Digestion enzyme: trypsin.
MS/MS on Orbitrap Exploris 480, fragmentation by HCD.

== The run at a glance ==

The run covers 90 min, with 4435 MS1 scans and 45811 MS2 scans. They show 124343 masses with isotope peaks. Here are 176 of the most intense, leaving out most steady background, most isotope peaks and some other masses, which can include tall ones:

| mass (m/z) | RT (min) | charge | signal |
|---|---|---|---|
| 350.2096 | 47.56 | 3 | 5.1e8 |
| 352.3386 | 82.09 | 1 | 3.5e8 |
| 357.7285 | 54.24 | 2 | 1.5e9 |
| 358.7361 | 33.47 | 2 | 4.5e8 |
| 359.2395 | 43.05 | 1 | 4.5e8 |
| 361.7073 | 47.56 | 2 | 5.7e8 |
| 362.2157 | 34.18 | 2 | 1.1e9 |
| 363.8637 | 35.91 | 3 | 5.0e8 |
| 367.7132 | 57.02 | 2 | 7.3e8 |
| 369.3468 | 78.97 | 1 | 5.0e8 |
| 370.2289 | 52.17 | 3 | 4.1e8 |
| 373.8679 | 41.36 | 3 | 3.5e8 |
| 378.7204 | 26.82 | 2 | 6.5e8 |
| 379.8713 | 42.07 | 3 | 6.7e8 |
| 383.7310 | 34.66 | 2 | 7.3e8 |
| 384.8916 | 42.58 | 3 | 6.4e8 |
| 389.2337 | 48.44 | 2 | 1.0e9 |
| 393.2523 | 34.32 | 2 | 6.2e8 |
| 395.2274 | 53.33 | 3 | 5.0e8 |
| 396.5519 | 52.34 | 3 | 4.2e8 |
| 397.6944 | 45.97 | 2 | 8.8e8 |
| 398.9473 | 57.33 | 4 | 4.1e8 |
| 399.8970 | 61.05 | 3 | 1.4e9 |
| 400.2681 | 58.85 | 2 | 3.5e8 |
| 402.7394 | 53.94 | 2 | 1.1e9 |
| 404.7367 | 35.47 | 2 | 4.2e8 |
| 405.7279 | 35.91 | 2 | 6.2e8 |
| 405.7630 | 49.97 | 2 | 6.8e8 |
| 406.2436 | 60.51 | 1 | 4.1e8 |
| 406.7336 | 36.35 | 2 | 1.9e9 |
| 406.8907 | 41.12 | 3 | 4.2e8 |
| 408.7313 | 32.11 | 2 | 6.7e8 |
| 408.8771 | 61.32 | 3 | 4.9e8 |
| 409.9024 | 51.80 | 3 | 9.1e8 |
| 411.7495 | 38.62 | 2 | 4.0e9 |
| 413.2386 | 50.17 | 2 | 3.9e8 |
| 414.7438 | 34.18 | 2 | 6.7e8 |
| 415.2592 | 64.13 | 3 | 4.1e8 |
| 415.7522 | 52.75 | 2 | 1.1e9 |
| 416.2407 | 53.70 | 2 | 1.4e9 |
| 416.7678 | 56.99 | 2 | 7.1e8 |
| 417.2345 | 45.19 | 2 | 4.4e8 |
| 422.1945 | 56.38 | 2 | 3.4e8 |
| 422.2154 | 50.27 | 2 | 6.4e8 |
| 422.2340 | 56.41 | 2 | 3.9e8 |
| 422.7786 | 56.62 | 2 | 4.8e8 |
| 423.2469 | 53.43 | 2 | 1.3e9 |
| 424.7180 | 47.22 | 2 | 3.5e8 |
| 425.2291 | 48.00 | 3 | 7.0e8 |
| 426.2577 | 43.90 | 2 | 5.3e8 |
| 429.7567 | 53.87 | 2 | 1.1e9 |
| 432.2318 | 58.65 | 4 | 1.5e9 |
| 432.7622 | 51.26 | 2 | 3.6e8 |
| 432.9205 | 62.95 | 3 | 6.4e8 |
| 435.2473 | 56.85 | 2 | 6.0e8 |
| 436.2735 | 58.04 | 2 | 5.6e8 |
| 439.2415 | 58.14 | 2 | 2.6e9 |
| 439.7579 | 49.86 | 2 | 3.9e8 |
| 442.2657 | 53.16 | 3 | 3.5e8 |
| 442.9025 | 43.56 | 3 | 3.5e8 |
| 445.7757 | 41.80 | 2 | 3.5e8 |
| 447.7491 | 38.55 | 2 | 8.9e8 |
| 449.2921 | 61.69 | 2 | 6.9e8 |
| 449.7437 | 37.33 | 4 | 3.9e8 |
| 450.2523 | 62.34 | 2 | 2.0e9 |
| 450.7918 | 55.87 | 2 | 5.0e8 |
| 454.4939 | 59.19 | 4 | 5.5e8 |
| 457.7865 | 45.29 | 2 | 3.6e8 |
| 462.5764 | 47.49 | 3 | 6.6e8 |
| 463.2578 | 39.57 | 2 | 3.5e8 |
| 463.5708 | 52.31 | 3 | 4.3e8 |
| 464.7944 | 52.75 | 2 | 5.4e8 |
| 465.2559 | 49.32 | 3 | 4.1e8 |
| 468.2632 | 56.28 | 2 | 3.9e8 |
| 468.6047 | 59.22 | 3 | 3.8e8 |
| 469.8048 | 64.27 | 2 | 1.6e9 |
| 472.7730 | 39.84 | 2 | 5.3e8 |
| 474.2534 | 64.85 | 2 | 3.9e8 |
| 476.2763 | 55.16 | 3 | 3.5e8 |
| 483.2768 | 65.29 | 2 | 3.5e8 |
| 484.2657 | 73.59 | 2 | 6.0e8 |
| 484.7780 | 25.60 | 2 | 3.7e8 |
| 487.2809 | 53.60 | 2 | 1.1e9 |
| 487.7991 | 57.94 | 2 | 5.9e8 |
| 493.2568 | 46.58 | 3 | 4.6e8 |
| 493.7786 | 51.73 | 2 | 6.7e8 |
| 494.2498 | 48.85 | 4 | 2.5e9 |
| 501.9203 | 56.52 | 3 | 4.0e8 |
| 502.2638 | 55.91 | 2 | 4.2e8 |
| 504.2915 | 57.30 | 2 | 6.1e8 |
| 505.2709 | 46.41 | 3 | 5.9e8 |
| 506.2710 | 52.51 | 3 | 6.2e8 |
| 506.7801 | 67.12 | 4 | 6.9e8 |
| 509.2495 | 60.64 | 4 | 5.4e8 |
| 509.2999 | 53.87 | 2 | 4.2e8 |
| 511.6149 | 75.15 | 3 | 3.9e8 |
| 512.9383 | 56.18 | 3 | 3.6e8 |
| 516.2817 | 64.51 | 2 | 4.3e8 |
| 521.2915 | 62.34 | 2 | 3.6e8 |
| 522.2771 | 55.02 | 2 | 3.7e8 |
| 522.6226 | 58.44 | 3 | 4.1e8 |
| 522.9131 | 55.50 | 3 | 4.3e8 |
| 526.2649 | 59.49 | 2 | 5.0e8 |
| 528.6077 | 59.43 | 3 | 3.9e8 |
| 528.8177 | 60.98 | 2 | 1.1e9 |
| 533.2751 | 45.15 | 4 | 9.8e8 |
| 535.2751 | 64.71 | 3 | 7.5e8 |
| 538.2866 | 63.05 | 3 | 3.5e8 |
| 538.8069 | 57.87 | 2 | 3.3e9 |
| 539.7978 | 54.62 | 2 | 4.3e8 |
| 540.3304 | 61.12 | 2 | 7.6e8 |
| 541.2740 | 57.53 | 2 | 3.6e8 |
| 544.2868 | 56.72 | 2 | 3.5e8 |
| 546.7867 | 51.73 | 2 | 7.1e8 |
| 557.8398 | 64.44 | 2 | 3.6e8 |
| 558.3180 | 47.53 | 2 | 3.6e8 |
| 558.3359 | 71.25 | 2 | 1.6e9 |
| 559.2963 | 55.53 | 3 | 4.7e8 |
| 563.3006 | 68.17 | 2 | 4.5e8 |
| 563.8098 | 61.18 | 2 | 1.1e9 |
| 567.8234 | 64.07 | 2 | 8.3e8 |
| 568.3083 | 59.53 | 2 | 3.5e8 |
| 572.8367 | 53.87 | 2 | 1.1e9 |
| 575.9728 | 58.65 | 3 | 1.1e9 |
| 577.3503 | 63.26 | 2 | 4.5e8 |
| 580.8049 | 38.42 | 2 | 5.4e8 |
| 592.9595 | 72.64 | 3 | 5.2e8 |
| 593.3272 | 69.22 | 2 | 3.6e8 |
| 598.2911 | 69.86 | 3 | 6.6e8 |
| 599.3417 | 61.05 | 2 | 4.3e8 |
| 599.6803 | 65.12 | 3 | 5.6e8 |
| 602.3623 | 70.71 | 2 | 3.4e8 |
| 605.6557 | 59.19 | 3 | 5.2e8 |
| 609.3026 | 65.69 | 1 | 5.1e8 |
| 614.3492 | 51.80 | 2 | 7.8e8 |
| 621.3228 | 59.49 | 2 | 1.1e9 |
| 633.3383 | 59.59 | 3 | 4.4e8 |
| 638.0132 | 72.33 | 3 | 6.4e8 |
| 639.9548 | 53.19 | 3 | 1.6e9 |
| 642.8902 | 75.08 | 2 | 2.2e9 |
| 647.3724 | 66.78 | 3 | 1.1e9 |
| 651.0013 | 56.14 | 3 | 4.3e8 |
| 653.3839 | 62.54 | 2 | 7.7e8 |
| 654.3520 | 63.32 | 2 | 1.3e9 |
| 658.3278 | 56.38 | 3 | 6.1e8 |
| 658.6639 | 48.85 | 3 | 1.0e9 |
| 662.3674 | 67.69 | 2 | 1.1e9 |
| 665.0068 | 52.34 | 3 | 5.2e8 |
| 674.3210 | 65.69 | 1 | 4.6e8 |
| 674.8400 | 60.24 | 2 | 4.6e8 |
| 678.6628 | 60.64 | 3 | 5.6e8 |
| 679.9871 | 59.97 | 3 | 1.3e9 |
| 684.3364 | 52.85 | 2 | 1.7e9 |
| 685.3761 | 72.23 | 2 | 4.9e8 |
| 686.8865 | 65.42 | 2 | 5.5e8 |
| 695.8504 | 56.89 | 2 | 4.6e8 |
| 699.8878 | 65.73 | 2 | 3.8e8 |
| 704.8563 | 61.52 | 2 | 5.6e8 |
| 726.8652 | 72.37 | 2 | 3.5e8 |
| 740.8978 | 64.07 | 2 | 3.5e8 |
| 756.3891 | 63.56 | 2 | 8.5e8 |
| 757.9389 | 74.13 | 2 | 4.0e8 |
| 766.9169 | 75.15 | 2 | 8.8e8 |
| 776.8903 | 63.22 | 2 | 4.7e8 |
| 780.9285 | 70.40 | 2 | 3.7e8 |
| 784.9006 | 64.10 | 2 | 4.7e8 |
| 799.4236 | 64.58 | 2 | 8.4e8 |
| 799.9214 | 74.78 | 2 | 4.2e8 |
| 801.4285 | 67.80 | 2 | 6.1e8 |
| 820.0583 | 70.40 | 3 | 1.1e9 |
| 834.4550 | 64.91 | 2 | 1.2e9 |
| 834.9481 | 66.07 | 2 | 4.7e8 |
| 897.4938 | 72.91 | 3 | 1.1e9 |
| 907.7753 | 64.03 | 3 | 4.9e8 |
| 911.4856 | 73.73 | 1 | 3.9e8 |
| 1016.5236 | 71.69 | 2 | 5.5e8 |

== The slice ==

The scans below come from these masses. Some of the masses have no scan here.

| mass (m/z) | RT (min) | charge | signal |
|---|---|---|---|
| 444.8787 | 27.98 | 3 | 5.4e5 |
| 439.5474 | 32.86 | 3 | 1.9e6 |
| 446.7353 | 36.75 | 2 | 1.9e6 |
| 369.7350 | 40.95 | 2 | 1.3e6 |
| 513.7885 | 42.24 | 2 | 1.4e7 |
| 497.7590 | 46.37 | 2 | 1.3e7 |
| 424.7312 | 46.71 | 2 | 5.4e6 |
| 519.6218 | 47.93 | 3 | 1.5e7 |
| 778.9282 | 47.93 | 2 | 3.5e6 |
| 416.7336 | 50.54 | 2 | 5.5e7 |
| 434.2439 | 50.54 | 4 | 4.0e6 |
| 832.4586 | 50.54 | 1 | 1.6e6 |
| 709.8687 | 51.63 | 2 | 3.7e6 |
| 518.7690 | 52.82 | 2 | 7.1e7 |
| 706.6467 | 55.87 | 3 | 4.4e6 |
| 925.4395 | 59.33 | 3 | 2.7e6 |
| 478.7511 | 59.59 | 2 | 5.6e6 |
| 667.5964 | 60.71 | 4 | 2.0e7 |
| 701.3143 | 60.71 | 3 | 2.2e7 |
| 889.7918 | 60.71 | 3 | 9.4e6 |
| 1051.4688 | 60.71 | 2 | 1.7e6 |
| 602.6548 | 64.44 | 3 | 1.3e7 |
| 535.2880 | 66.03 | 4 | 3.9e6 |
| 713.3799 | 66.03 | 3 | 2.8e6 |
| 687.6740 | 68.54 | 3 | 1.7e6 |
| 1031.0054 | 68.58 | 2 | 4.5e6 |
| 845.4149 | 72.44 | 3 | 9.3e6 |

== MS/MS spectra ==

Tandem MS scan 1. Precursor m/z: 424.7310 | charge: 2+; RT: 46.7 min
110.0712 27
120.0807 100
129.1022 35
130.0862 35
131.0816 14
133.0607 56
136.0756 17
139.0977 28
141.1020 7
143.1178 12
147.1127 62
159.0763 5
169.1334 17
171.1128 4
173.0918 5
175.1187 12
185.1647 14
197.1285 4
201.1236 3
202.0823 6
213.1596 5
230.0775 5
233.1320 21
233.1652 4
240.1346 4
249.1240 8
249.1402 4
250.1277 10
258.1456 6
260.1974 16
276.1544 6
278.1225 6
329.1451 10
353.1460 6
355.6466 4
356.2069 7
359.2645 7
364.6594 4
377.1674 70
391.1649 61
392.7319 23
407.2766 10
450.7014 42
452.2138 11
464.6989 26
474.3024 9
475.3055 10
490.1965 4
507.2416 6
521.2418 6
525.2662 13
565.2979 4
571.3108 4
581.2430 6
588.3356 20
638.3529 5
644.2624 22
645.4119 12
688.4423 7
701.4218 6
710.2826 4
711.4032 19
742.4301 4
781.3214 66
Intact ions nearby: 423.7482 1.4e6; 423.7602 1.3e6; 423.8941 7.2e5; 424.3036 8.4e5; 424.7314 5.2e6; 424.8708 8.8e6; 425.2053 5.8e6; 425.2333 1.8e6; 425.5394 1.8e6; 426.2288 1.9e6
Fragment ions:
147.1127 → y1 +K
260.1974 → y2 +L
359.2645 → y3 +V
588.3356 → y5 +ND
701.4218 → y6 +I
490.1965 → b4
129.1022 → y1-H2O
130.0862 → y1-NH3
571.3108 → y5-NH3
197.1285 → b2-CH4SO
525.2662 → b5-CH4SO
638.3529 → b6-CH4SO
233.1320 → a2
392.7319 → precursor-CH4SO 2+
Peptide: M[Oxidation]INDVLK (98%)

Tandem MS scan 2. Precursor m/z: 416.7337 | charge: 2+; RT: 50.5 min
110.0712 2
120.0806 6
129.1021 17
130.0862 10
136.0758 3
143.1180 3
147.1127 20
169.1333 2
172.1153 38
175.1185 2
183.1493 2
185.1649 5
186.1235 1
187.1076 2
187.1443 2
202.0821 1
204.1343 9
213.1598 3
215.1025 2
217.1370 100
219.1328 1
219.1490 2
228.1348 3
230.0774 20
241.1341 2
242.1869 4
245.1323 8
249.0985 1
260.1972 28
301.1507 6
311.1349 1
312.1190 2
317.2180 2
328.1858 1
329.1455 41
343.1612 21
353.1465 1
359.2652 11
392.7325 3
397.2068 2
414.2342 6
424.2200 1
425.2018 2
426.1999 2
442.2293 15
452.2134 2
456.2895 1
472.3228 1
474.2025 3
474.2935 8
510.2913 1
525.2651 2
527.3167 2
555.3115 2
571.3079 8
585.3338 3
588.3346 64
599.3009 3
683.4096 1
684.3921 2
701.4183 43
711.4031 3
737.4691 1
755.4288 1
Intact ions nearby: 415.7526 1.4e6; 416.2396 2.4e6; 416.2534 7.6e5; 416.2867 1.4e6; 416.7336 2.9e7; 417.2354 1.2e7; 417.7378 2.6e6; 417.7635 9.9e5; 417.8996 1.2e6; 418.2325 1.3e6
Against scan 1, this peptide measures about 15.99 Da lighter. Shared peaks include that scan's y1, y2, y3, y5 and y6. Moved by the same mass: scan 1's b4 to 474.2025.
Fragment ions:
147.1127 → y1 +K
260.1972 → y2 +L
359.2652 → y3 +V
474.2935 → y4 +D
588.3346 → y5 +N
701.4183 → y6 +I
245.1323 → b2 +MI
474.2025 → b4 +ND
129.1021 → y1-H2O
130.0862 → y1-NH3
242.1869 → y2-H2O
571.3079 → y5-NH3
683.4096 → y6-H2O
684.3921 → y6-NH3
217.1370 → a2
185.1649 → internal-VL-CO
187.1076 → internal-DV-CO
202.0821 → internal-ND-CO
213.1598 → internal-VL
215.1025 → internal-DV
228.1348 → internal-IN
230.0774 → internal-ND
328.1858 → internal-DVL
329.1455 → internal-NDV
343.1612 → internal-IND
442.2293 → internal-INDV
Peptide: MINDVLK (99%)

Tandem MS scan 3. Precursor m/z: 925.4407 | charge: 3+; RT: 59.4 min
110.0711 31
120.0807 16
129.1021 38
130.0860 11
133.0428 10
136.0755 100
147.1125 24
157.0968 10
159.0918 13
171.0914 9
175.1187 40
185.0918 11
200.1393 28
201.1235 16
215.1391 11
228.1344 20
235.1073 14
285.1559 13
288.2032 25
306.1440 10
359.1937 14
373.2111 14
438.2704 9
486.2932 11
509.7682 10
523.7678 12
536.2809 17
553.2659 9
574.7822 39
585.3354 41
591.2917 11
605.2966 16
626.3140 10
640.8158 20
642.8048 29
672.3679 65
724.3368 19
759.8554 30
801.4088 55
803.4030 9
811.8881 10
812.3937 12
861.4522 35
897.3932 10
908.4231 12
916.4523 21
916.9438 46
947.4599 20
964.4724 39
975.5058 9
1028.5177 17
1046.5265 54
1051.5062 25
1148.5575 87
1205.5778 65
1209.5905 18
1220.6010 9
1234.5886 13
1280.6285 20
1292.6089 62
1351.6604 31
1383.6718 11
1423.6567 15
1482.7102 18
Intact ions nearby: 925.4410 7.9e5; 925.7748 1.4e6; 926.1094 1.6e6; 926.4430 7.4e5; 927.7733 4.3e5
Fragment ions:
175.1187 → y1 +R
288.2032 → y2 +I
585.3354 → y5 +PAE
672.3679 → y6 +S
801.4088 → y7 +E
964.4724 → y8 +Y
1051.5062 → y9 +S
1148.5575 → y10 +P
574.7822 → y10 2+
1205.5778 → y11 +G
1292.6089 → y12 +S
1423.6567 → y13 +M
536.2809 → b5
947.4599 → b9
1046.5265 → b10 +V
523.7678 → b10 2+
1209.5905 → b11 +Y
605.2966 → b11 2+
1280.6285 → b12 +A
640.8158 → b12 2+
1351.6604 → b13 +A
1482.7102 → b14 +M
1028.5177 → b10-H2O
201.1235 → a2
129.1021 → internal-VG-CO
157.0968 → internal-VG
185.0918 → internal-PS
235.1073 → internal-YA
306.1440 → internal-YAA
110.0711 → imm. H
136.0755 → imm. Y
Peptide: EVGIHPQEGVYAAMSGPSYESPAEIR (99%)

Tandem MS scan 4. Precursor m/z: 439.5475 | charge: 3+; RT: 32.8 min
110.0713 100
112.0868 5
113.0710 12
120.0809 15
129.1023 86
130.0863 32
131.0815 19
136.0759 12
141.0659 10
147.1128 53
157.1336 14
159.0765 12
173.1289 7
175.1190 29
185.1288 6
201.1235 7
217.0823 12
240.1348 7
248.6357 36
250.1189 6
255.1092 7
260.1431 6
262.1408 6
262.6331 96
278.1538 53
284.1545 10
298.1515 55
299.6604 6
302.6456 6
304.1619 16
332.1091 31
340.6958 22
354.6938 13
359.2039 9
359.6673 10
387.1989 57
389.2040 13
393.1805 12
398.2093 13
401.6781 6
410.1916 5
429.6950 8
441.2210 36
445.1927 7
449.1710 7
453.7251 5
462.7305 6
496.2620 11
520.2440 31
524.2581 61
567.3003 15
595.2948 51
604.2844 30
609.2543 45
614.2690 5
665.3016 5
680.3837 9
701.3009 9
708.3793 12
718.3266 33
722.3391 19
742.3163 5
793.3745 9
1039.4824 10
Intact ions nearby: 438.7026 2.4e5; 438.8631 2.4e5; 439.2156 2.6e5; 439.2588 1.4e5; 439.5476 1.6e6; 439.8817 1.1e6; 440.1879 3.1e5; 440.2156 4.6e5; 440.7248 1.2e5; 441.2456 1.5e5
Fragment ions:
147.1128 → y1 +K
278.1538 → y2 +M
393.1805 → y3 +D
609.2543 → y5 +SE
722.3391 → y6 +I
793.3745 → y7 +A
387.1989 → b3 +RTE
524.2581 → b4 +H
262.6331 → b4 2+
595.2948 → b5 +A
298.1515 → b5 2+
708.3793 → b6 +I
354.6938 → b6 2+
398.2093 → b7 2+ +S
462.7305 → b8 2+ +E
1039.4824 → b9 +D
520.2440 → b9 2+
129.1023 → y1-H2O
130.0863 → y1-NH3
260.1431 → y2-H2O
389.2040 → b7-H2O 2+
453.7251 → b8-H2O 2+
359.2039 → a3
496.2620 → a4
567.3003 → a5
680.3837 → a6
157.1336 → internal-AI-CO
173.1289 → internal-IS-CO
185.1288 → internal-AI
201.1235 → internal-IS
217.0823 → internal-SE
332.1091 → internal-SED
445.1927 → internal-ISED
110.0713 → imm. H
112.0868 → imm. R-NH3
Peptide: RTEHAISEDMK (99%)

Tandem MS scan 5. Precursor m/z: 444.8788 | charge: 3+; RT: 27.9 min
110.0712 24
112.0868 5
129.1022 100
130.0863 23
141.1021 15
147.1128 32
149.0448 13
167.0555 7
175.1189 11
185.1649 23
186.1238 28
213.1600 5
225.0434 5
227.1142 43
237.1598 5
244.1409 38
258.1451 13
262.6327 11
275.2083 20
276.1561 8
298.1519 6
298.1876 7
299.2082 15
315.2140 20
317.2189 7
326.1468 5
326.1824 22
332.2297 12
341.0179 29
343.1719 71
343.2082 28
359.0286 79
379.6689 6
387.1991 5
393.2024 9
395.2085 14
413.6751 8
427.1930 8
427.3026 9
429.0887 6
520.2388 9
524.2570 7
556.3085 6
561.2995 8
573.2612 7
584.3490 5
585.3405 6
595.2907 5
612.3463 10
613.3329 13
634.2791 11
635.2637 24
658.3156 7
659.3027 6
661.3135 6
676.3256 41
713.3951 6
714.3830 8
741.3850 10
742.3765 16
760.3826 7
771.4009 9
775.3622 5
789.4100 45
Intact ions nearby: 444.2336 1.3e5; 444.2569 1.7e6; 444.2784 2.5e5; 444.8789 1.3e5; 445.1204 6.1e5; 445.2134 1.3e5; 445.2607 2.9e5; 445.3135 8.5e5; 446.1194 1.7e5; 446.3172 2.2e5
Relative to scan 4, this peptide measures about 15.99 Da heavier. Recurring here: that scan's b3, b4, b4 2+, b5, b5 2+, b9 2+ and y1.
Fragment ions:
147.1128 → y1 +K
387.1991 → b3 +RTE
524.2570 → b4 +H
262.6327 → b4 2+
595.2907 → b5 +A
298.1519 → b5 2+
520.2388 → b9 2+
129.1022 → y1-H2O
130.0863 → y1-NH3
110.0712 → imm. H
112.0868 → imm. R-NH3
Peptide: RTEHAISEDM[Oxidation]K (55%)

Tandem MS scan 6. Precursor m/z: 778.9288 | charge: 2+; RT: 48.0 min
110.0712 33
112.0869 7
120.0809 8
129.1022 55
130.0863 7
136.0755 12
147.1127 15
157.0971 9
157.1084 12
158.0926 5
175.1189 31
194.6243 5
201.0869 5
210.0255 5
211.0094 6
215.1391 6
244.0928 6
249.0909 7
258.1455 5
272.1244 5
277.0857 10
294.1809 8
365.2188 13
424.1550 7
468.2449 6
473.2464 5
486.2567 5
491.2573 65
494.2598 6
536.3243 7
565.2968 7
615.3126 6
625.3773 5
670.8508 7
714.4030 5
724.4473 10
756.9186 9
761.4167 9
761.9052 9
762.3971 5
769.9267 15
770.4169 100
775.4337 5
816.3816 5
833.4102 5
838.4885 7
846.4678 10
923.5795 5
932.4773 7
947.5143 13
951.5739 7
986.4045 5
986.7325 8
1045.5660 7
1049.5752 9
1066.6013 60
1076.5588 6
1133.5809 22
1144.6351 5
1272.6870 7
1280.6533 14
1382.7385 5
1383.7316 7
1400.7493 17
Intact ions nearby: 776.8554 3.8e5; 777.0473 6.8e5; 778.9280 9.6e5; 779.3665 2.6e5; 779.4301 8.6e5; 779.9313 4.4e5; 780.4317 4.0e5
Fragment ions:
175.1189 → y1 +R
491.2573 → y4 +QTS
833.4102 → y7 +NID
932.4773 → y8 +V
1045.5660 → y9 +L
1144.6351 → y10 +V
1272.6870 → y11 +Q
1400.7493 → y12 +Q
625.3773 → b5
724.4473 → b6 +V
838.4885 → b7 +N
951.5739 → b8 +I
1066.6013 → b9 +D
1382.7385 → b12 +QTS
157.1084 → y1-H2O
158.0926 → y1-NH3
473.2464 → y4-H2O
816.3816 → y7-NH3
1383.7316 → y12-NH3
1049.5752 → b9-NH3
923.5795 → a8
769.9267 → precursor-H2O 2+
770.4169 → precursor-NH3 2+
244.0928 → internal-DQ
112.0869 → imm. R-NH3
Peptide: RQQVLVNIDQTSR (99%)

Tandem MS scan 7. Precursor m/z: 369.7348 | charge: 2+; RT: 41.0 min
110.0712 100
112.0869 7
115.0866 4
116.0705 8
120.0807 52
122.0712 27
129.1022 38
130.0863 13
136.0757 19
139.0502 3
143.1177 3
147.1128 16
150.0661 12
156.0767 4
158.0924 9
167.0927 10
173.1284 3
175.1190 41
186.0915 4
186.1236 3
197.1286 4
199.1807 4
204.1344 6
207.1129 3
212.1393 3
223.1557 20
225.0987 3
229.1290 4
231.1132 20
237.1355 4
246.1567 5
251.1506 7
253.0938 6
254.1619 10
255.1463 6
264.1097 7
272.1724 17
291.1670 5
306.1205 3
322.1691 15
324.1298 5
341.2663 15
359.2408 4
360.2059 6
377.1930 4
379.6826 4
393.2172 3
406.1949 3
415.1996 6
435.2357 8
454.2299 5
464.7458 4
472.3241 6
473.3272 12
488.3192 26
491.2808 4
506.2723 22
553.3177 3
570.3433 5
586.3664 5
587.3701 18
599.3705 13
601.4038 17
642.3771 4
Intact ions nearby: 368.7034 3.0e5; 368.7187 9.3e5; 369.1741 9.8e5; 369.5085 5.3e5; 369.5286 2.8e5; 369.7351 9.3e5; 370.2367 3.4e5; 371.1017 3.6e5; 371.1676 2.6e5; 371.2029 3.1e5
Fragment ions: nothing assigned
Peptide: unassigned

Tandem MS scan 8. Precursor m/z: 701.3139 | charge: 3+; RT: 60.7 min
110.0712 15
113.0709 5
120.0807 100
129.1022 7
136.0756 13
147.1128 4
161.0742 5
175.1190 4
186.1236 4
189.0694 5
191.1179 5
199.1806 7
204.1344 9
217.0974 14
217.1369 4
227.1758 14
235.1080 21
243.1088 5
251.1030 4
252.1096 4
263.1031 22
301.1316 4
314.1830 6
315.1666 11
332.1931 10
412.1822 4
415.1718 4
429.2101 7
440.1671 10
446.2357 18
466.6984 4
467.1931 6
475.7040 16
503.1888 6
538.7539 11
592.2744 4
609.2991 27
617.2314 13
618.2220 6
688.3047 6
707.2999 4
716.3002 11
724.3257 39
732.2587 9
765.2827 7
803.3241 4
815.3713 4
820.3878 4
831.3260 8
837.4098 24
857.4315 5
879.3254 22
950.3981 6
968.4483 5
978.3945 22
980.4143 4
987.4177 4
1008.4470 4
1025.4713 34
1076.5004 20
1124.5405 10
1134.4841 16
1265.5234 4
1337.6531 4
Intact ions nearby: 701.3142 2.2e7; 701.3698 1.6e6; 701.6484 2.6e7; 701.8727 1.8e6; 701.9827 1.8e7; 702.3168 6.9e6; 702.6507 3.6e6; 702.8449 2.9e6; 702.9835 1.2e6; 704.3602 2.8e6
Fragment ions:
147.1128 → y1 +K
204.1344 → y2 +G
332.1931 → y3 +Q
446.2357 → y4 +N
609.2991 → y5 +Y
724.3257 → y6 +D
837.4098 → y7 +L
968.4483 → y8 +M
1025.4713 → y9 +G
1124.5405 → y10 +V
1337.6531 → y12 +NV
263.1031 → b2 +FD
765.2827 → b6
879.3254 → b7 +N
440.1671 → b7 2+
978.3945 → b8 +V
1134.4841 → b10 +VG
1265.5234 → b11 +M
129.1022 → y1-H2O
186.1236 → y2-H2O
314.1830 → y3-H2O
315.1666 → y3-NH3
429.2101 → y4-NH3
592.2744 → y5-NH3
707.2999 → y6-NH3
820.3878 → y7-NH3
1008.4470 → y9-NH3
235.1080 → a2
950.3981 → a8
161.0742 → internal-GM-CO
189.0694 → internal-GM
243.1088 → internal-NQ
252.1096 → internal-HN
301.1316 → internal-YH
415.1718 → internal-YHN
503.1888 → internal-SDYH
110.0712 → imm. H
120.0807 → imm. F
136.0756 → imm. Y
Peptide: FDSDYHNVVGMLDYNQGK (99%)

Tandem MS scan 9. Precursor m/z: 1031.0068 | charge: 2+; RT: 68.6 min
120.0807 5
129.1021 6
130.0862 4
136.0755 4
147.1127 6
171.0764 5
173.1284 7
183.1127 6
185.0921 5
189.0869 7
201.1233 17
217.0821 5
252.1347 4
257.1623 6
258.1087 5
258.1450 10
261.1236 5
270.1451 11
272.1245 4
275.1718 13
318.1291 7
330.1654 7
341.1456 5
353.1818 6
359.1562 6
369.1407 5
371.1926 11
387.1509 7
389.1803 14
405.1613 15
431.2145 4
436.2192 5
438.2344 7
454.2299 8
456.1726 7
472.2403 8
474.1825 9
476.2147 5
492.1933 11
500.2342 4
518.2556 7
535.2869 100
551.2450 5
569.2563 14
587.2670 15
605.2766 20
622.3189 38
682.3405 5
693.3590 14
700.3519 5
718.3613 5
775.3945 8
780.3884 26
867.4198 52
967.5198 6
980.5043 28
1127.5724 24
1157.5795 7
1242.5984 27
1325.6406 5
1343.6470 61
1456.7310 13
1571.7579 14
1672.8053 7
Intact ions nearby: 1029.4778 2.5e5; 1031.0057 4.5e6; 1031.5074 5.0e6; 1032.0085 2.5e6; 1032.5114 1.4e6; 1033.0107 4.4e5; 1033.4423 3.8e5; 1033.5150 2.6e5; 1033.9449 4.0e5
Fragment ions:
147.1127 → y1 +K
275.1718 → y2 +Q
438.2344 → y3 +Y
535.2869 → y4 +P
622.3189 → y5 +S
693.3590 → y6 +A
780.3884 → y7 +S
867.4198 → y8 +S
980.5043 → y9 +L
1127.5724 → y10 +F
1242.5984 → y11 +D
1343.6470 → y12 +T
1456.7310 → y13 +I
1571.7579 → y14 +D
1672.8053 → y15 +T
201.1233 → b2 +LS
605.2766 → b6
718.3613 → b7 +I
129.1021 → y1-H2O
130.0862 → y1-NH3
257.1623 → y2-H2O
258.1450 → y2-NH3
518.2556 → y4-NH3
1325.6406 → y12-H2O
183.1127 → b2-H2O
270.1451 → b3-H2O
371.1926 → b4-H2O
472.2403 → b5-H2O
587.2670 → b6-H2O
700.3519 → b7-H2O
173.1284 → a2
171.0764 → internal-ST-H2O
185.0921 → internal-SP
189.0869 → internal-ST
217.0821 → internal-TD
261.1236 → internal-PY
318.1291 → internal-TTD
330.1654 → internal-TDI
389.1803 → internal-PYQ
405.1613 → internal-STTD
431.2145 → internal-TTDI
476.2147 → internal-SPYQ
120.0807 → imm. F
136.0755 → imm. Y
Peptide: LSSTTDITDFLSSASPYQK (99%)

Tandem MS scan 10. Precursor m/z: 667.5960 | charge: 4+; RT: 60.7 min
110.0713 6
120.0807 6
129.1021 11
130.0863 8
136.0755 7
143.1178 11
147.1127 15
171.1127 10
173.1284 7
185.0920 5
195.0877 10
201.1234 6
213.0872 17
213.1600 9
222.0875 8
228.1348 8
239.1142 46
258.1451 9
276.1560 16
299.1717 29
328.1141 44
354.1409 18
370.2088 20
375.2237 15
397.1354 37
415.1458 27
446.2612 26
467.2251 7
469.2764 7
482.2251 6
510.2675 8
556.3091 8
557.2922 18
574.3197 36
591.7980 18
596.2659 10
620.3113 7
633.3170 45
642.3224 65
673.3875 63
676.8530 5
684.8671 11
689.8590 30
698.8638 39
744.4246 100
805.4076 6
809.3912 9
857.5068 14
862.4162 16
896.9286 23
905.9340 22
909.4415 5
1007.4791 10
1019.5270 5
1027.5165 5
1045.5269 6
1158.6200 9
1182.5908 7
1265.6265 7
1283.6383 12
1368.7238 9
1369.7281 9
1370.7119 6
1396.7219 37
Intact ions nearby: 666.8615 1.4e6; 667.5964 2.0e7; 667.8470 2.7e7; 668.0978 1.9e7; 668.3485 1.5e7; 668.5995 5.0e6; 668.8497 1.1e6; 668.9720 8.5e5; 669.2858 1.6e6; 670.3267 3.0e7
Fragment ions:
147.1127 → y1 +K
276.1560 → y2 +E
375.2237 → y3 +V
446.2612 → y4 +A
574.3197 → y5 +Q
673.3875 → y6 +V
744.4246 → y7 +A
857.5068 → y8 +L
239.1142 → b2 +TH
354.1409 → b3 +D
467.2251 → b4 +L
596.2659 → b5 +E
809.3912 → b7 +GR
1019.5270 → b9 +PL
510.2675 → b9 2+
1182.5908 → b10 +Y
591.7980 → b10 2+
1283.6383 → b11 +T
642.3224 → b11 2+
1396.7219 → b12 +L
698.8638 → b12 2+
862.4162 → b15 2+ +PDD
905.9340 → b16 2+ +S
129.1021 → y1-H2O
130.0863 → y1-NH3
258.1451 → y2-H2O
556.3091 → y5-H2O
557.2922 → y5-NH3
1265.6265 → b11-H2O
633.3170 → b11-H2O 2+
689.8590 → b12-H2O 2+
896.9286 → b16-H2O 2+
1368.7238 → a12
143.1178 → internal-AV-CO
171.1127 → internal-AV
173.1284 → internal-SL-CO
185.0920 → internal-PD-CO
201.1234 → internal-SL
213.0872 → internal-PD
228.1348 → internal-VQ
299.1717 → internal-AVQ
328.1141 → internal-PDD
370.2088 → internal-AVQA
415.1458 → internal-PDDS
110.0713 → imm. H
136.0755 → imm. Y
1369.7281 → a12 isotope
Peptide: THDLEGRPLYTLPDDSLAVQAVEK (99%)

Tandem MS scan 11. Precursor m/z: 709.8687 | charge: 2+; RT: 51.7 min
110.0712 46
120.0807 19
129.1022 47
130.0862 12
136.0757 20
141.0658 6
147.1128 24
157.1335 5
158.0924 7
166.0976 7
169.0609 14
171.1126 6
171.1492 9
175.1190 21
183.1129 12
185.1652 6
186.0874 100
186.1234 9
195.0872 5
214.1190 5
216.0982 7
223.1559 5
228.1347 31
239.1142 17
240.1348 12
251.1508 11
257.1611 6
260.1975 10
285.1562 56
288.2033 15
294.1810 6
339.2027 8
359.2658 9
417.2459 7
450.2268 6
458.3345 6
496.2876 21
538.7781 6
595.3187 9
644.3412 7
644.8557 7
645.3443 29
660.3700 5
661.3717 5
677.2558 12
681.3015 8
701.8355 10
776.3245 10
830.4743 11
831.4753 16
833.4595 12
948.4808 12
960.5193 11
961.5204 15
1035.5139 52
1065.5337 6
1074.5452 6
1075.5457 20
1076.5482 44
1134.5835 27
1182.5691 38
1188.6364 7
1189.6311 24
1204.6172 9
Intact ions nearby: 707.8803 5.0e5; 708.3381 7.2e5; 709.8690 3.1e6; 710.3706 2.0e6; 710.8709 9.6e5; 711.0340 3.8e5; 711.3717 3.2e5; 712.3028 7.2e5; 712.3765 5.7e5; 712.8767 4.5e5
Fragment ions:
147.1128 → y1 +K
260.1975 → y2 +L
359.2658 → y3 +V
458.3345 → y4 +V
833.4595 → y7 +SC[Carbamidomethyl]Q
948.4808 → y8 +D
1035.5139 → y9 +S
1134.5835 → y10 +V
186.0874 → b2 +AN
285.1562 → b3 +V
129.1022 → y1-H2O
130.0862 → y1-NH3
169.0609 → b2-NH3
158.0924 → a2
257.1611 → a3
Peptide: ANVVSDSC[Carbamidomethyl]QVVLK (99%)

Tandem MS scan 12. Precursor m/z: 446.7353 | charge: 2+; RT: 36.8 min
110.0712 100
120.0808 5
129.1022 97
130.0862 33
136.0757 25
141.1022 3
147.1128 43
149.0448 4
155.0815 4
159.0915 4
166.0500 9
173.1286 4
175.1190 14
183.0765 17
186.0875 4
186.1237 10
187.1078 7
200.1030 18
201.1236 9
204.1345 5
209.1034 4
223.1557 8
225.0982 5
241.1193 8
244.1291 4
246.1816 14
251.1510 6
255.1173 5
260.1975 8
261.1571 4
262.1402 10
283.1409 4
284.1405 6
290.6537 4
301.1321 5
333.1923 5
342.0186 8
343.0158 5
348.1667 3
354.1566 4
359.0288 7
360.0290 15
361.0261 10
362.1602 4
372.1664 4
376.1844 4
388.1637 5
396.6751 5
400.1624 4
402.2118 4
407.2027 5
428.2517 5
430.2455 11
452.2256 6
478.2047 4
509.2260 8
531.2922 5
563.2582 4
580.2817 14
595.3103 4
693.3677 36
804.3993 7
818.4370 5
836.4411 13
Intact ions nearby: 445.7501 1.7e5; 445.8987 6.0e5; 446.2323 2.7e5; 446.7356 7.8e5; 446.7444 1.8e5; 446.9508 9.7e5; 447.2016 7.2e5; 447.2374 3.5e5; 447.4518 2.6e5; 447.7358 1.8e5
Fragment ions:
175.1190 → y1 +R
452.2256 → y3 +NY
580.2817 → y4 +Q
693.3677 → y5 +L
200.1030 → b2 +AQ
563.2582 → y4-NH3
804.3993 → y6-NH3
183.0765 → b2-NH3
136.0757 → imm. Y
Peptide: AQLQNYR (70%)

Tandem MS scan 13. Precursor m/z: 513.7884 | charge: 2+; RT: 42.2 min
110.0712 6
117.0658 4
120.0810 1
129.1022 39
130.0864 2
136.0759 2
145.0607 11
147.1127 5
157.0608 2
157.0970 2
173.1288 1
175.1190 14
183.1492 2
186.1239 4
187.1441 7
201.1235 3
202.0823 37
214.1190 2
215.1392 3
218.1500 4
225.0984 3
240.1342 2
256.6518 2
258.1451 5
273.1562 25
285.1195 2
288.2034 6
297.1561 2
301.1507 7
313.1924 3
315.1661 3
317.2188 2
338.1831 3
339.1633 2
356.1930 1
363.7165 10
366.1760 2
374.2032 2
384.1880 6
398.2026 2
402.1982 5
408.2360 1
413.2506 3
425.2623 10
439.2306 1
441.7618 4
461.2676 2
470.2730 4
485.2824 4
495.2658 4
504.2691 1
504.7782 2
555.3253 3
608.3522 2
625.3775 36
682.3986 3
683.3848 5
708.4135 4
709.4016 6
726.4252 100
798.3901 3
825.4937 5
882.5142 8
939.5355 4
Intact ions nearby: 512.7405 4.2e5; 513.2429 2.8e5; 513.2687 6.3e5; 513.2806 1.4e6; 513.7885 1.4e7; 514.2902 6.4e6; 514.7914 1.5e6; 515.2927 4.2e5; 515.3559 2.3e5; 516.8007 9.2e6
Fragment ions:
175.1190 → y1 +R
288.2034 → y2 +L
425.2623 → y3 +H
625.3775 → y5 +IS
313.1924 → y5 2+
726.4252 → y6 +T
363.7165 → y6 2+
825.4937 → y7 +V
413.2506 → y7 2+
882.5142 → y8 +G
441.7618 → y8 2+
939.5355 → y9 +G
470.2730 → y9 2+
145.0607 → b2 +SG
202.0823 → b3 +G
301.1507 → b4 +V
402.1982 → b5 +T
408.2360 → y3-NH3
495.2658 → y4-NH3
608.3522 → y5-NH3
708.4135 → y6-H2O
709.4016 → y6-NH3
461.2676 → y9-H2O 2+
384.1880 → b5-H2O
117.0658 → a2
273.1562 → a4
374.2032 → a5
504.7782 → precursor-H2O 2+
129.1022 → internal-GV-CO
157.0970 → internal-GV
173.1288 → internal-VT-CO
187.1441 → internal-TI-CO
201.1235 → internal-VT
214.1190 → internal-GGV
215.1392 → internal-TI
225.0984 → internal-SH
240.1342 → internal-GVT-H2O
258.1451 → internal-GVT
315.1661 → internal-GGVT
338.1831 → internal-ISH
439.2306 → internal-TISH
110.0712 → imm. H
Peptide: SGGVTISHLR (99%)

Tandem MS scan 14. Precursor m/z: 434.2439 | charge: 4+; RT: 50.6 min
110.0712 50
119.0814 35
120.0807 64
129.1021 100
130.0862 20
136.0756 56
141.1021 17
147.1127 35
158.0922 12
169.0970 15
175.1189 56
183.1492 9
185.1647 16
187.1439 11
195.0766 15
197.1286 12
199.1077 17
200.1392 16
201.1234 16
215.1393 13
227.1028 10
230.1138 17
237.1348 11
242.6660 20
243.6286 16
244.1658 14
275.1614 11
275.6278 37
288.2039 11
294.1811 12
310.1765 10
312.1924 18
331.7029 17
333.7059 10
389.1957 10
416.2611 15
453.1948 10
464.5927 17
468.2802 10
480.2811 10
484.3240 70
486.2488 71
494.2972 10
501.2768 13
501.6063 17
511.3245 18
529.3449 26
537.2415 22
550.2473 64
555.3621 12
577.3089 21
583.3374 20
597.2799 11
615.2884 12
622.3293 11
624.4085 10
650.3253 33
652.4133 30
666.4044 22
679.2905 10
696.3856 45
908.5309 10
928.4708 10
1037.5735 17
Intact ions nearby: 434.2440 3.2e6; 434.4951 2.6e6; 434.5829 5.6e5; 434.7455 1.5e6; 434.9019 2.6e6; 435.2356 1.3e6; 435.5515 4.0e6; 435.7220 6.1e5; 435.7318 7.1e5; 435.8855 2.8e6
Fragment ions:
175.1189 → y1 +R
288.2039 → y2 +L
416.2611 → y3 +Q
529.3449 → y4 +L
666.4044 → y5 +H
333.7059 → y5 2+
908.5309 → y7 +EI
1037.5735 → y8 +E
583.3374 → y9 2+ +K
696.3856 → y11 2+ +PE
464.5927 → y11 3+
215.1393 → b2 +IT
158.0922 → y1-NH3
197.1286 → b2-H2O
187.1439 → a2
110.0712 → imm. H
Peptide: ITQPEKEEIHLQLR (99%)

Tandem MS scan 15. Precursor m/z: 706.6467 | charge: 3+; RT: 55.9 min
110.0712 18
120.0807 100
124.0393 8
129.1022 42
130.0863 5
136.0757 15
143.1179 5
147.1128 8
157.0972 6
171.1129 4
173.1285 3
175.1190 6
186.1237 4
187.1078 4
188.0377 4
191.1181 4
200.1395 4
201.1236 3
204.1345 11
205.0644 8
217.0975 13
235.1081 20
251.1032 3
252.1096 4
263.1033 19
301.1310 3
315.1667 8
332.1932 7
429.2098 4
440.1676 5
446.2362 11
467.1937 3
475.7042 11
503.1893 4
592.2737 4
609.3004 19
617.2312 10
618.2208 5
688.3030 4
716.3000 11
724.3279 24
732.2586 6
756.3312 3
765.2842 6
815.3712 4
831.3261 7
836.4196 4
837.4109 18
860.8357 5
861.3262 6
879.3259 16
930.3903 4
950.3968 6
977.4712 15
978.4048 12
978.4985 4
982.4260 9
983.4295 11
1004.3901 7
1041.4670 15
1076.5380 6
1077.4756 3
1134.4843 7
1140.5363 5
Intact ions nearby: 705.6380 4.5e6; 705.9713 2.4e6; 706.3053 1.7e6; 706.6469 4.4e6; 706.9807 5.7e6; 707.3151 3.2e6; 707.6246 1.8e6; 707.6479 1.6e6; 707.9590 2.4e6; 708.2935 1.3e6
Against scan 8, this peptide measures about 16.00 Da heavier. Recurring here: scan 8's b10, y1, y2, y3, y4, y5, y6 and y7. Shifted by that mass: scan 8's y9 to 1041.4670, y10 to 1140.5363.
Fragment ions:
147.1128 → y1 +K
204.1345 → y2 +G
332.1932 → y3 +Q
446.2362 → y4 +N
609.3004 → y5 +Y
724.3279 → y6 +D
837.4109 → y7 +L
1041.4670 → y9 +GM[Oxidation]
1140.5363 → y10 +V
263.1033 → b2 +FD
765.2842 → b6
879.3259 → b7 +N
440.1676 → b7 2+
978.4048 → b8 +V
1134.4843 → b10 +VG
129.1022 → y1-H2O
130.0863 → y1-NH3
186.1237 → y2-H2O
187.1078 → y2-NH3
315.1667 → y3-NH3
429.2098 → y4-NH3
592.2737 → y5-NH3
977.4712 → y9-CH4SO
1076.5380 → y10-CH4SO
235.1081 → a2
950.3968 → a8
157.0972 → internal-VG
205.0644 → internal-GM[Oxidation]
252.1096 → internal-HN
301.1310 → internal-YH
503.1893 → internal-SDYH
110.0712 → imm. H
120.0807 → imm. F
136.0757 → imm. Y
Peptide: FDSDYHNVVGM[Oxidation]LDYNQGK (99%)

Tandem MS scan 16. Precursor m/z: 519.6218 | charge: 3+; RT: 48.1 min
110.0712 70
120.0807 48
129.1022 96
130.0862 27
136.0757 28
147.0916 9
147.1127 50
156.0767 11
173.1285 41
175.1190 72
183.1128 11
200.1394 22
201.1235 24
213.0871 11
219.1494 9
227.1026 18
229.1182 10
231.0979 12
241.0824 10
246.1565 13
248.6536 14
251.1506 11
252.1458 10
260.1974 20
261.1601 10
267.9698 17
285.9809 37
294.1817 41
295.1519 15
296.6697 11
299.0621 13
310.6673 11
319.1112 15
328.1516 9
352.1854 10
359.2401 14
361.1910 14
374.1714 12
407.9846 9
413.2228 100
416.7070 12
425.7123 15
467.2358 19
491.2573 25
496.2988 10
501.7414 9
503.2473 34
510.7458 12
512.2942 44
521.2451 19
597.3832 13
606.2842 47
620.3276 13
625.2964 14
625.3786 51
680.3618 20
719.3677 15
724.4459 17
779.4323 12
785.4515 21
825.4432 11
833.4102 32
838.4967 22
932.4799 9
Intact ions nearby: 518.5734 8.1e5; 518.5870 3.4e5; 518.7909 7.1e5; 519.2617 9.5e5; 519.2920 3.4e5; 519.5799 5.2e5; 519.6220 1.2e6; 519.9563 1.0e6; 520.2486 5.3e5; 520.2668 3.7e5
Same neutral mass as scan 6, at another charge and at about the same time. Shared peaks include that scan's b5, b6, b7, y1, y4, y7 and y8.
Fragment ions:
175.1190 → y1 +R
491.2573 → y4 +QTS
606.2842 → y5 +D
719.3677 → y6 +I
833.4102 → y7 +N
932.4799 → y8 +V
413.2228 → b3 +RQQ
512.2942 → b4 +V
625.3786 → b5 +L
724.4459 → b6 +V
838.4967 → b7 +N
597.3832 → a5
Peptide: RQQVLVNIDQTSR (99%)

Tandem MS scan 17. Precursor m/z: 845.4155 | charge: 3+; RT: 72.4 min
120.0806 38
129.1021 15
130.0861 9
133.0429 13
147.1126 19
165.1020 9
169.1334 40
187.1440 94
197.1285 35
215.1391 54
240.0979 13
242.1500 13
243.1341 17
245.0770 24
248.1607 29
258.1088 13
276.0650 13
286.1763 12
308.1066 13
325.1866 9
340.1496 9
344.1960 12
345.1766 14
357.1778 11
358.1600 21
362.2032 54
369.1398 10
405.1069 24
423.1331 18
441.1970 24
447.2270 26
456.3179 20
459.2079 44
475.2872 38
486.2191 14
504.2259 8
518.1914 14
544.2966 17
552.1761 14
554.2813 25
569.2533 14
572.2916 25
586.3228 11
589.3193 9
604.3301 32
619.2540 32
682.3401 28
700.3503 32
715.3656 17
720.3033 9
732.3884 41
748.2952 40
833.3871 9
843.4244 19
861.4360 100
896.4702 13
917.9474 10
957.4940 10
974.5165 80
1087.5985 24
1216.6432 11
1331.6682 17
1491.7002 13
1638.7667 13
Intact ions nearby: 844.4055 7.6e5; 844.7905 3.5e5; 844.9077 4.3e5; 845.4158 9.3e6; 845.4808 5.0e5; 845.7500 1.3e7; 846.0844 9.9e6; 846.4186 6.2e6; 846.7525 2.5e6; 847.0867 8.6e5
Fragment ions:
147.1126 → y1 +K
248.1607 → y2 +T
362.2032 → y3 +N
475.2872 → y4 +L
604.3301 → y5 +E
732.3884 → y6 +Q
861.4360 → y7 +E
974.5165 → y8 +I
1087.5985 → y9 +L
1216.6432 → y10 +E
1331.6682 → y11 +D
1491.7002 → y12 +C[Carbamidomethyl]
1638.7667 → y13 +F
917.9474 → y15 2+ +PV
215.1391 → b2 +TI
459.2079 → b4 +ED
572.2916 → b5 +L
700.3503 → b6 +Q
896.4702 → b8 +PV
129.1021 → y1-H2O
130.0861 → y1-NH3
344.1960 → y3-H2O
345.1766 → y3-NH3
586.3228 → y5-H2O
715.3656 → y6-NH3
843.4244 → y7-H2O
957.4940 → y8-NH3
197.1285 → b2-H2O
441.1970 → b4-H2O
554.2813 → b5-H2O
682.3401 → b6-H2O
187.1440 → a2
544.2966 → a5
240.0979 → internal-EQ-H2O
242.1500 → internal-LQ
243.1341 → internal-IE
245.0770 → internal-ED
258.1088 → internal-EQ
276.0650 → internal-C[Carbamidomethyl]D
308.1066 → internal-FC[Carbamidomethyl]
325.1866 → internal-QPV
340.1496 → internal-IED-H2O
357.1778 → internal-DLQ
358.1600 → internal-IED
405.1069 → internal-C[Carbamidomethyl]DE
423.1331 → internal-FC[Carbamidomethyl]D
486.2191 → internal-EDLQ
504.2259 → internal-PVFC[Carbamidomethyl]
518.1914 → internal-C[Carbamidomethyl]DEL
552.1761 → internal-FC[Carbamidomethyl]DE
619.2540 → internal-PVFC[Carbamidomethyl]D
748.2952 → internal-PVFC[Carbamidomethyl]DE
120.0806 → imm. F
133.0429 → imm. C(cam)
Peptide: TIEDLQPVFC[Carbamidomethyl]DELIEQELNTK (99%)

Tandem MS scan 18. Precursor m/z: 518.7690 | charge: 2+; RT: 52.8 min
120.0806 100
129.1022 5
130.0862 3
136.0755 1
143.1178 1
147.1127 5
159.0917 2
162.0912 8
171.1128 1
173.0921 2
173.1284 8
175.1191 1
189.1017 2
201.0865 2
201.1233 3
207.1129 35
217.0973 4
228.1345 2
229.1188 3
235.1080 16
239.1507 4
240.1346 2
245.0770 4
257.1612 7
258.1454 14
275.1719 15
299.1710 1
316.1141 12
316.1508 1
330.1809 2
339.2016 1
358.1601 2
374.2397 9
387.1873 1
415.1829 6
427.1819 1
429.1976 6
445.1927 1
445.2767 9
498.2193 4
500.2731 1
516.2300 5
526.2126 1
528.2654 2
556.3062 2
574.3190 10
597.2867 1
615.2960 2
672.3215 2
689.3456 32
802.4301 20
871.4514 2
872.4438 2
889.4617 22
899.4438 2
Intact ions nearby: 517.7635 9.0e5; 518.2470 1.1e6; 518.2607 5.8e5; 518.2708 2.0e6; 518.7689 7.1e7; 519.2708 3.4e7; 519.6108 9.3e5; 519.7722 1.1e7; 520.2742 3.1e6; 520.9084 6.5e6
Fragment ions:
147.1127 → y1 +K
275.1719 → y2 +Q
374.2397 → y3 +V
445.2767 → y4 +A
574.3190 → y5 +E
689.3456 → y6 +D
802.4301 → y7 +I
889.4617 → y8 +S
235.1080 → b2 +FS
129.1022 → y1-H2O
130.0862 → y1-NH3
257.1612 → y2-H2O
258.1454 → y2-NH3
556.3062 → y5-H2O
672.3215 → y6-NH3
871.4514 → y8-H2O
872.4438 → y8-NH3
217.0973 → b2-H2O
330.1809 → b3-H2O
207.1129 → a2
143.1178 → internal-AV-CO
171.1128 → internal-AV
173.0921 → internal-EA-CO
173.1284 → internal-SI-CO
201.0865 → internal-EA
201.1233 → internal-SI
228.1345 → internal-VQ
229.1188 → internal-ID
245.0770 → internal-DE
299.1710 → internal-AVQ
316.1141 → internal-DEA
316.1508 → internal-SID
358.1601 → internal-IDE
415.1829 → internal-DEAV
429.1976 → internal-IDEA
445.1927 → internal-SIDE
120.0806 → imm. F
Peptide: FSIDEAVQK (99%)

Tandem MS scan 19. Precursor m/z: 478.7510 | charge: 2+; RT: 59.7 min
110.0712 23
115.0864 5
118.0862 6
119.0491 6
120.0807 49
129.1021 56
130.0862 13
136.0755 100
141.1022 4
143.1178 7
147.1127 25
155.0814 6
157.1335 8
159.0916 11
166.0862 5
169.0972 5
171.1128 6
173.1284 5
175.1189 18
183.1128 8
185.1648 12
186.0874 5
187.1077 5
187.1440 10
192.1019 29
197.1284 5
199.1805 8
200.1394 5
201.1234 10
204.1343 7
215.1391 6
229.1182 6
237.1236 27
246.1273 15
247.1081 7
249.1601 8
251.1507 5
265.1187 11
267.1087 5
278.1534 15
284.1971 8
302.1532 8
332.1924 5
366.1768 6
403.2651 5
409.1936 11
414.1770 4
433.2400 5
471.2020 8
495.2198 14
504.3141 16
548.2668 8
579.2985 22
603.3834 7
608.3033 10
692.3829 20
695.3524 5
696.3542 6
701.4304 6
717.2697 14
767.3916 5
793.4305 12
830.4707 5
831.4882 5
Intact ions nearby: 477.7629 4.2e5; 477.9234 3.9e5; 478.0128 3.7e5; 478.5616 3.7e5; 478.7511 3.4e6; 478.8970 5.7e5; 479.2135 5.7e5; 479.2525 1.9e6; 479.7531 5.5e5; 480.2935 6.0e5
Fragment ions:
147.1127 → y1 +K
278.1534 → y2 +M
409.1936 → y3 +M
579.2985 → y5 +GL
692.3829 → y6 +I
793.4305 → y7 +T
265.1187 → b2 +YT
129.1021 → y1-H2O
130.0862 → y1-NH3
247.1081 → b2-H2O
237.1236 → a2
284.1971 → internal-IGL
302.1532 → internal-GLM
136.0755 → imm. Y
Peptide: YTIGLMMK (99%)

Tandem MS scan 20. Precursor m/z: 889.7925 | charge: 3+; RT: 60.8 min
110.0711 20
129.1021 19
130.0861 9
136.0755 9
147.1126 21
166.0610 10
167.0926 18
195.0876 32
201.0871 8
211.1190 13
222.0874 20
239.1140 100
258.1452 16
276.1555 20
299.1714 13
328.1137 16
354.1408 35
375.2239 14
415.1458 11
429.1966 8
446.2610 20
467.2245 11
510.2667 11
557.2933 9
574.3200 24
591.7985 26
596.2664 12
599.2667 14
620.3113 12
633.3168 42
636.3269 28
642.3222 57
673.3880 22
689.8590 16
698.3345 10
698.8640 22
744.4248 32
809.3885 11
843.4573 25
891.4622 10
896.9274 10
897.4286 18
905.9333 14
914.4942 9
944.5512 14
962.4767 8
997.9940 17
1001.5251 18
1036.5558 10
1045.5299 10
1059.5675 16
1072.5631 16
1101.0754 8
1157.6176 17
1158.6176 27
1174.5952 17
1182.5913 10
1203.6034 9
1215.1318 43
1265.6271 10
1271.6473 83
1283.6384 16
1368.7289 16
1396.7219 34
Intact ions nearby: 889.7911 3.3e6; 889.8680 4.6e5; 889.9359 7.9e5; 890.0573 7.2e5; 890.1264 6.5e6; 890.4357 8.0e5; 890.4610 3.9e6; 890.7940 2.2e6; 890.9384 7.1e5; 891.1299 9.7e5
The same neutral mass as scan 10, in a different charge state and at about the same time. Shared peaks include that scan's b16 2+, y1, y2, y3, y4, y5, y6 and y7.
Fragment ions:
147.1126 → y1 +K
276.1555 → y2 +E
375.2239 → y3 +V
446.2610 → y4 +A
574.3200 → y5 +Q
673.3880 → y6 +V
744.4248 → y7 +A
1059.5675 → y10 +DSL
1174.5952 → y11 +D
1271.6473 → y12 +P
636.3269 → y12 2+
1036.5558 → y19 2+
1101.0754 → y20 2+ +E
1157.6176 → y21 2+ +L
1215.1318 → y22 2+ +D
239.1140 → b2 +TH
354.1408 → b3 +D
467.2245 → b4 +L
596.2664 → b5 +E
809.3885 → b7 +GR
510.2667 → b9 2+ +PL
1182.5913 → b10 +Y
591.7985 → b10 2+
1283.6384 → b11 +T
642.3222 → b11 2+
1396.7219 → b12 +L
698.8640 → b12 2+
905.9333 → b16 2+
962.4767 → b17 2+ +L
997.9940 → b18 2+ +A
129.1021 → y1-H2O
130.0861 → y1-NH3
258.1452 → y2-H2O
557.2933 → y5-NH3
1001.5251 → b9-H2O
1265.6271 → b11-H2O
633.3168 → b11-H2O 2+
689.8590 → b12-H2O 2+
896.9274 → b16-H2O 2+
897.4286 → b16-NH3 2+
211.1190 → a2
1368.7289 → a12
299.1714 → internal-AVQ
328.1137 → internal-PDD
415.1458 → internal-PDDS
599.2667 → internal-PDDSLA
110.0711 → imm. H
136.0755 → imm. Y
Peptide: THDLEGRPLYTLPDDSLAVQAVEK (99%)

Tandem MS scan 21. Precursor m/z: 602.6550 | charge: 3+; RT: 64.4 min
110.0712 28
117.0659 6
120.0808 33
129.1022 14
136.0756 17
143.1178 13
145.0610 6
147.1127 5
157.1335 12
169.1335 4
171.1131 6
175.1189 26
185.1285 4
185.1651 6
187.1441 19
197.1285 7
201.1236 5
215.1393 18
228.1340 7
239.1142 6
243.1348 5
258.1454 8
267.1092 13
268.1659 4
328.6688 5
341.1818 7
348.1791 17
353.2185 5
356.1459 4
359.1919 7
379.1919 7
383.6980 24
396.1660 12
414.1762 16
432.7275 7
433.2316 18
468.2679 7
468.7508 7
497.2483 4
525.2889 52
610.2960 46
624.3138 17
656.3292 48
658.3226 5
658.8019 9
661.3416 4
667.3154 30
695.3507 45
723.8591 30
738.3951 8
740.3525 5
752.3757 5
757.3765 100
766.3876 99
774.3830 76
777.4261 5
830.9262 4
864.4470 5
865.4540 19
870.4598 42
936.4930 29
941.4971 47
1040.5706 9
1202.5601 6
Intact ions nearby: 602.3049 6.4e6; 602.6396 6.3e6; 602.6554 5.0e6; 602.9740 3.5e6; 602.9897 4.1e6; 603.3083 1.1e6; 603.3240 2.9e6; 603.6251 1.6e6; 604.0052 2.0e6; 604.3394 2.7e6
Fragment ions:
175.1189 → y1 +R
468.2679 → y4 +GHV
525.2889 → y5 +G
656.3292 → y6 +M
328.6688 → y6 2+
757.3765 → y7 +T
379.1919 → y7 2+
870.4598 → y8 +I
941.4971 → y9 +A
1040.5706 → y10 +V
267.1092 → b2 +HE
414.1762 → b3 +F
624.3138 → b5 +PL
695.3507 → b6 +A
348.1791 → b6 2+
766.3876 → b7 +A
383.6980 → b7 2+
865.4540 → b8 +V
433.2316 → b8 2+
936.4930 → b9 +A
468.7508 → b9 2+
740.3525 → y7-NH3
396.1660 → b3-H2O
239.1142 → a2
738.3951 → a7
143.1178 → internal-AV-CO
157.1335 → internal-LA-CO
171.1131 → internal-AV
185.1285 → internal-LA
187.1441 → internal-IT-CO
197.1285 → internal-IT-H2O
215.1393 → internal-IT
353.2185 → internal-PLAA
110.0712 → imm. H
120.0808 → imm. F
Peptide: HEFPLAAVAITMGGHVR (99%)

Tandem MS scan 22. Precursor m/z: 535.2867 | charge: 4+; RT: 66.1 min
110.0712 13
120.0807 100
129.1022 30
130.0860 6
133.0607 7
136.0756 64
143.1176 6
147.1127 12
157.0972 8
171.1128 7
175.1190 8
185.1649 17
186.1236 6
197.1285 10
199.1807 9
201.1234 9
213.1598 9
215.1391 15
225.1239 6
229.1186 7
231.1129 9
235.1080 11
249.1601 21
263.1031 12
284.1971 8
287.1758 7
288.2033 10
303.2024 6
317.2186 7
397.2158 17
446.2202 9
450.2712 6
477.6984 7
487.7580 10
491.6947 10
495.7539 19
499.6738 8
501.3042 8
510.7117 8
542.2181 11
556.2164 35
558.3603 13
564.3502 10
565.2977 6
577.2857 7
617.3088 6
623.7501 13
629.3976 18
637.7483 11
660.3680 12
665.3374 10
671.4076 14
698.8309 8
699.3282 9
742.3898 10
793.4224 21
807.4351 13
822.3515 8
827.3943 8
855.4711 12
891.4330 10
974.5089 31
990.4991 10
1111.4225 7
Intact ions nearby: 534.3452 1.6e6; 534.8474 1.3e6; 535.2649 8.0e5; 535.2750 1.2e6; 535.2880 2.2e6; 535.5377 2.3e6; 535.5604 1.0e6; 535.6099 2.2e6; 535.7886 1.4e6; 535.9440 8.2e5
Fragment ions:
147.1127 → y1 +K
317.2186 → y3 +GL
558.3603 → y6 +AAV
629.3976 → y7 +A
665.3374 → b5
891.4330 → b7 +PE
446.2202 → b7 2+
990.4991 → b8 +V
495.7539 → b8 2+
577.2857 → b9 2+ +Y
698.8309 → b12 2+ +AGD
129.1022 → y1-H2O
130.0860 → y1-NH3
110.0712 → imm. H
136.0756 → imm. Y
699.3282 → b12 2+ isotope
Peptide: HREEIPEVYAGDIAAAVGLK (90%)

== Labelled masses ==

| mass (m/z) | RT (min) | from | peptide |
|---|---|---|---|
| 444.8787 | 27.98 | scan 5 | RTEHAISEDM[Oxidation]K (uncertain) |
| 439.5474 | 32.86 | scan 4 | RTEHAISEDMK |
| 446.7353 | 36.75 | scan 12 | AQLQNYR (uncertain) |
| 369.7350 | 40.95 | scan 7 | no label |
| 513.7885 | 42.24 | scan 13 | SGGVTISHLR |
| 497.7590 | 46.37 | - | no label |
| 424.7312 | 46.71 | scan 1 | M[Oxidation]INDVLK |
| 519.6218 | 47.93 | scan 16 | RQQVLVNIDQTSR |
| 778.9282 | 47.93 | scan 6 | RQQVLVNIDQTSR |
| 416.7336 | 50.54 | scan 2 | MINDVLK |
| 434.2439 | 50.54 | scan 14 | ITQPEKEEIHLQLR |
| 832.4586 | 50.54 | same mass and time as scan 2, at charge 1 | MINDVLK |
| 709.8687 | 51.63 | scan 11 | ANVVSDSC[Carbamidomethyl]QVVLK |
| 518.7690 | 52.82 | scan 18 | FSIDEAVQK |
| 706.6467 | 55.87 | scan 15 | FDSDYHNVVGM[Oxidation]LDYNQGK |
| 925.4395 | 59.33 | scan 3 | EVGIHPQEGVYAAMSGPSYESPAEIR |
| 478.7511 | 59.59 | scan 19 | YTIGLMMK |
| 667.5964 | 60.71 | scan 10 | THDLEGRPLYTLPDDSLAVQAVEK |
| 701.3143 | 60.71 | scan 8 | FDSDYHNVVGMLDYNQGK |
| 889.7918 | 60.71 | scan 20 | THDLEGRPLYTLPDDSLAVQAVEK |
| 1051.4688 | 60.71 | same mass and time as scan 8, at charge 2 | FDSDYHNVVGMLDYNQGK |
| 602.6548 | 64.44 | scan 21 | HEFPLAAVAITMGGHVR |
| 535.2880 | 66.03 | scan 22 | HREEIPEVYAGDIAAAVGLK |
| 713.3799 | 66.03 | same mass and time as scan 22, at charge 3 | HREEIPEVYAGDIAAAVGLK |
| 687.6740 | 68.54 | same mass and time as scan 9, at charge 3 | LSSTTDITDFLSSASPYQK |
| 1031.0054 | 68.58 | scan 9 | LSSTTDITDFLSSASPYQK |
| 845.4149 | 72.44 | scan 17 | TIEDLQPVFC[Carbamidomethyl]DELIEQELNTK |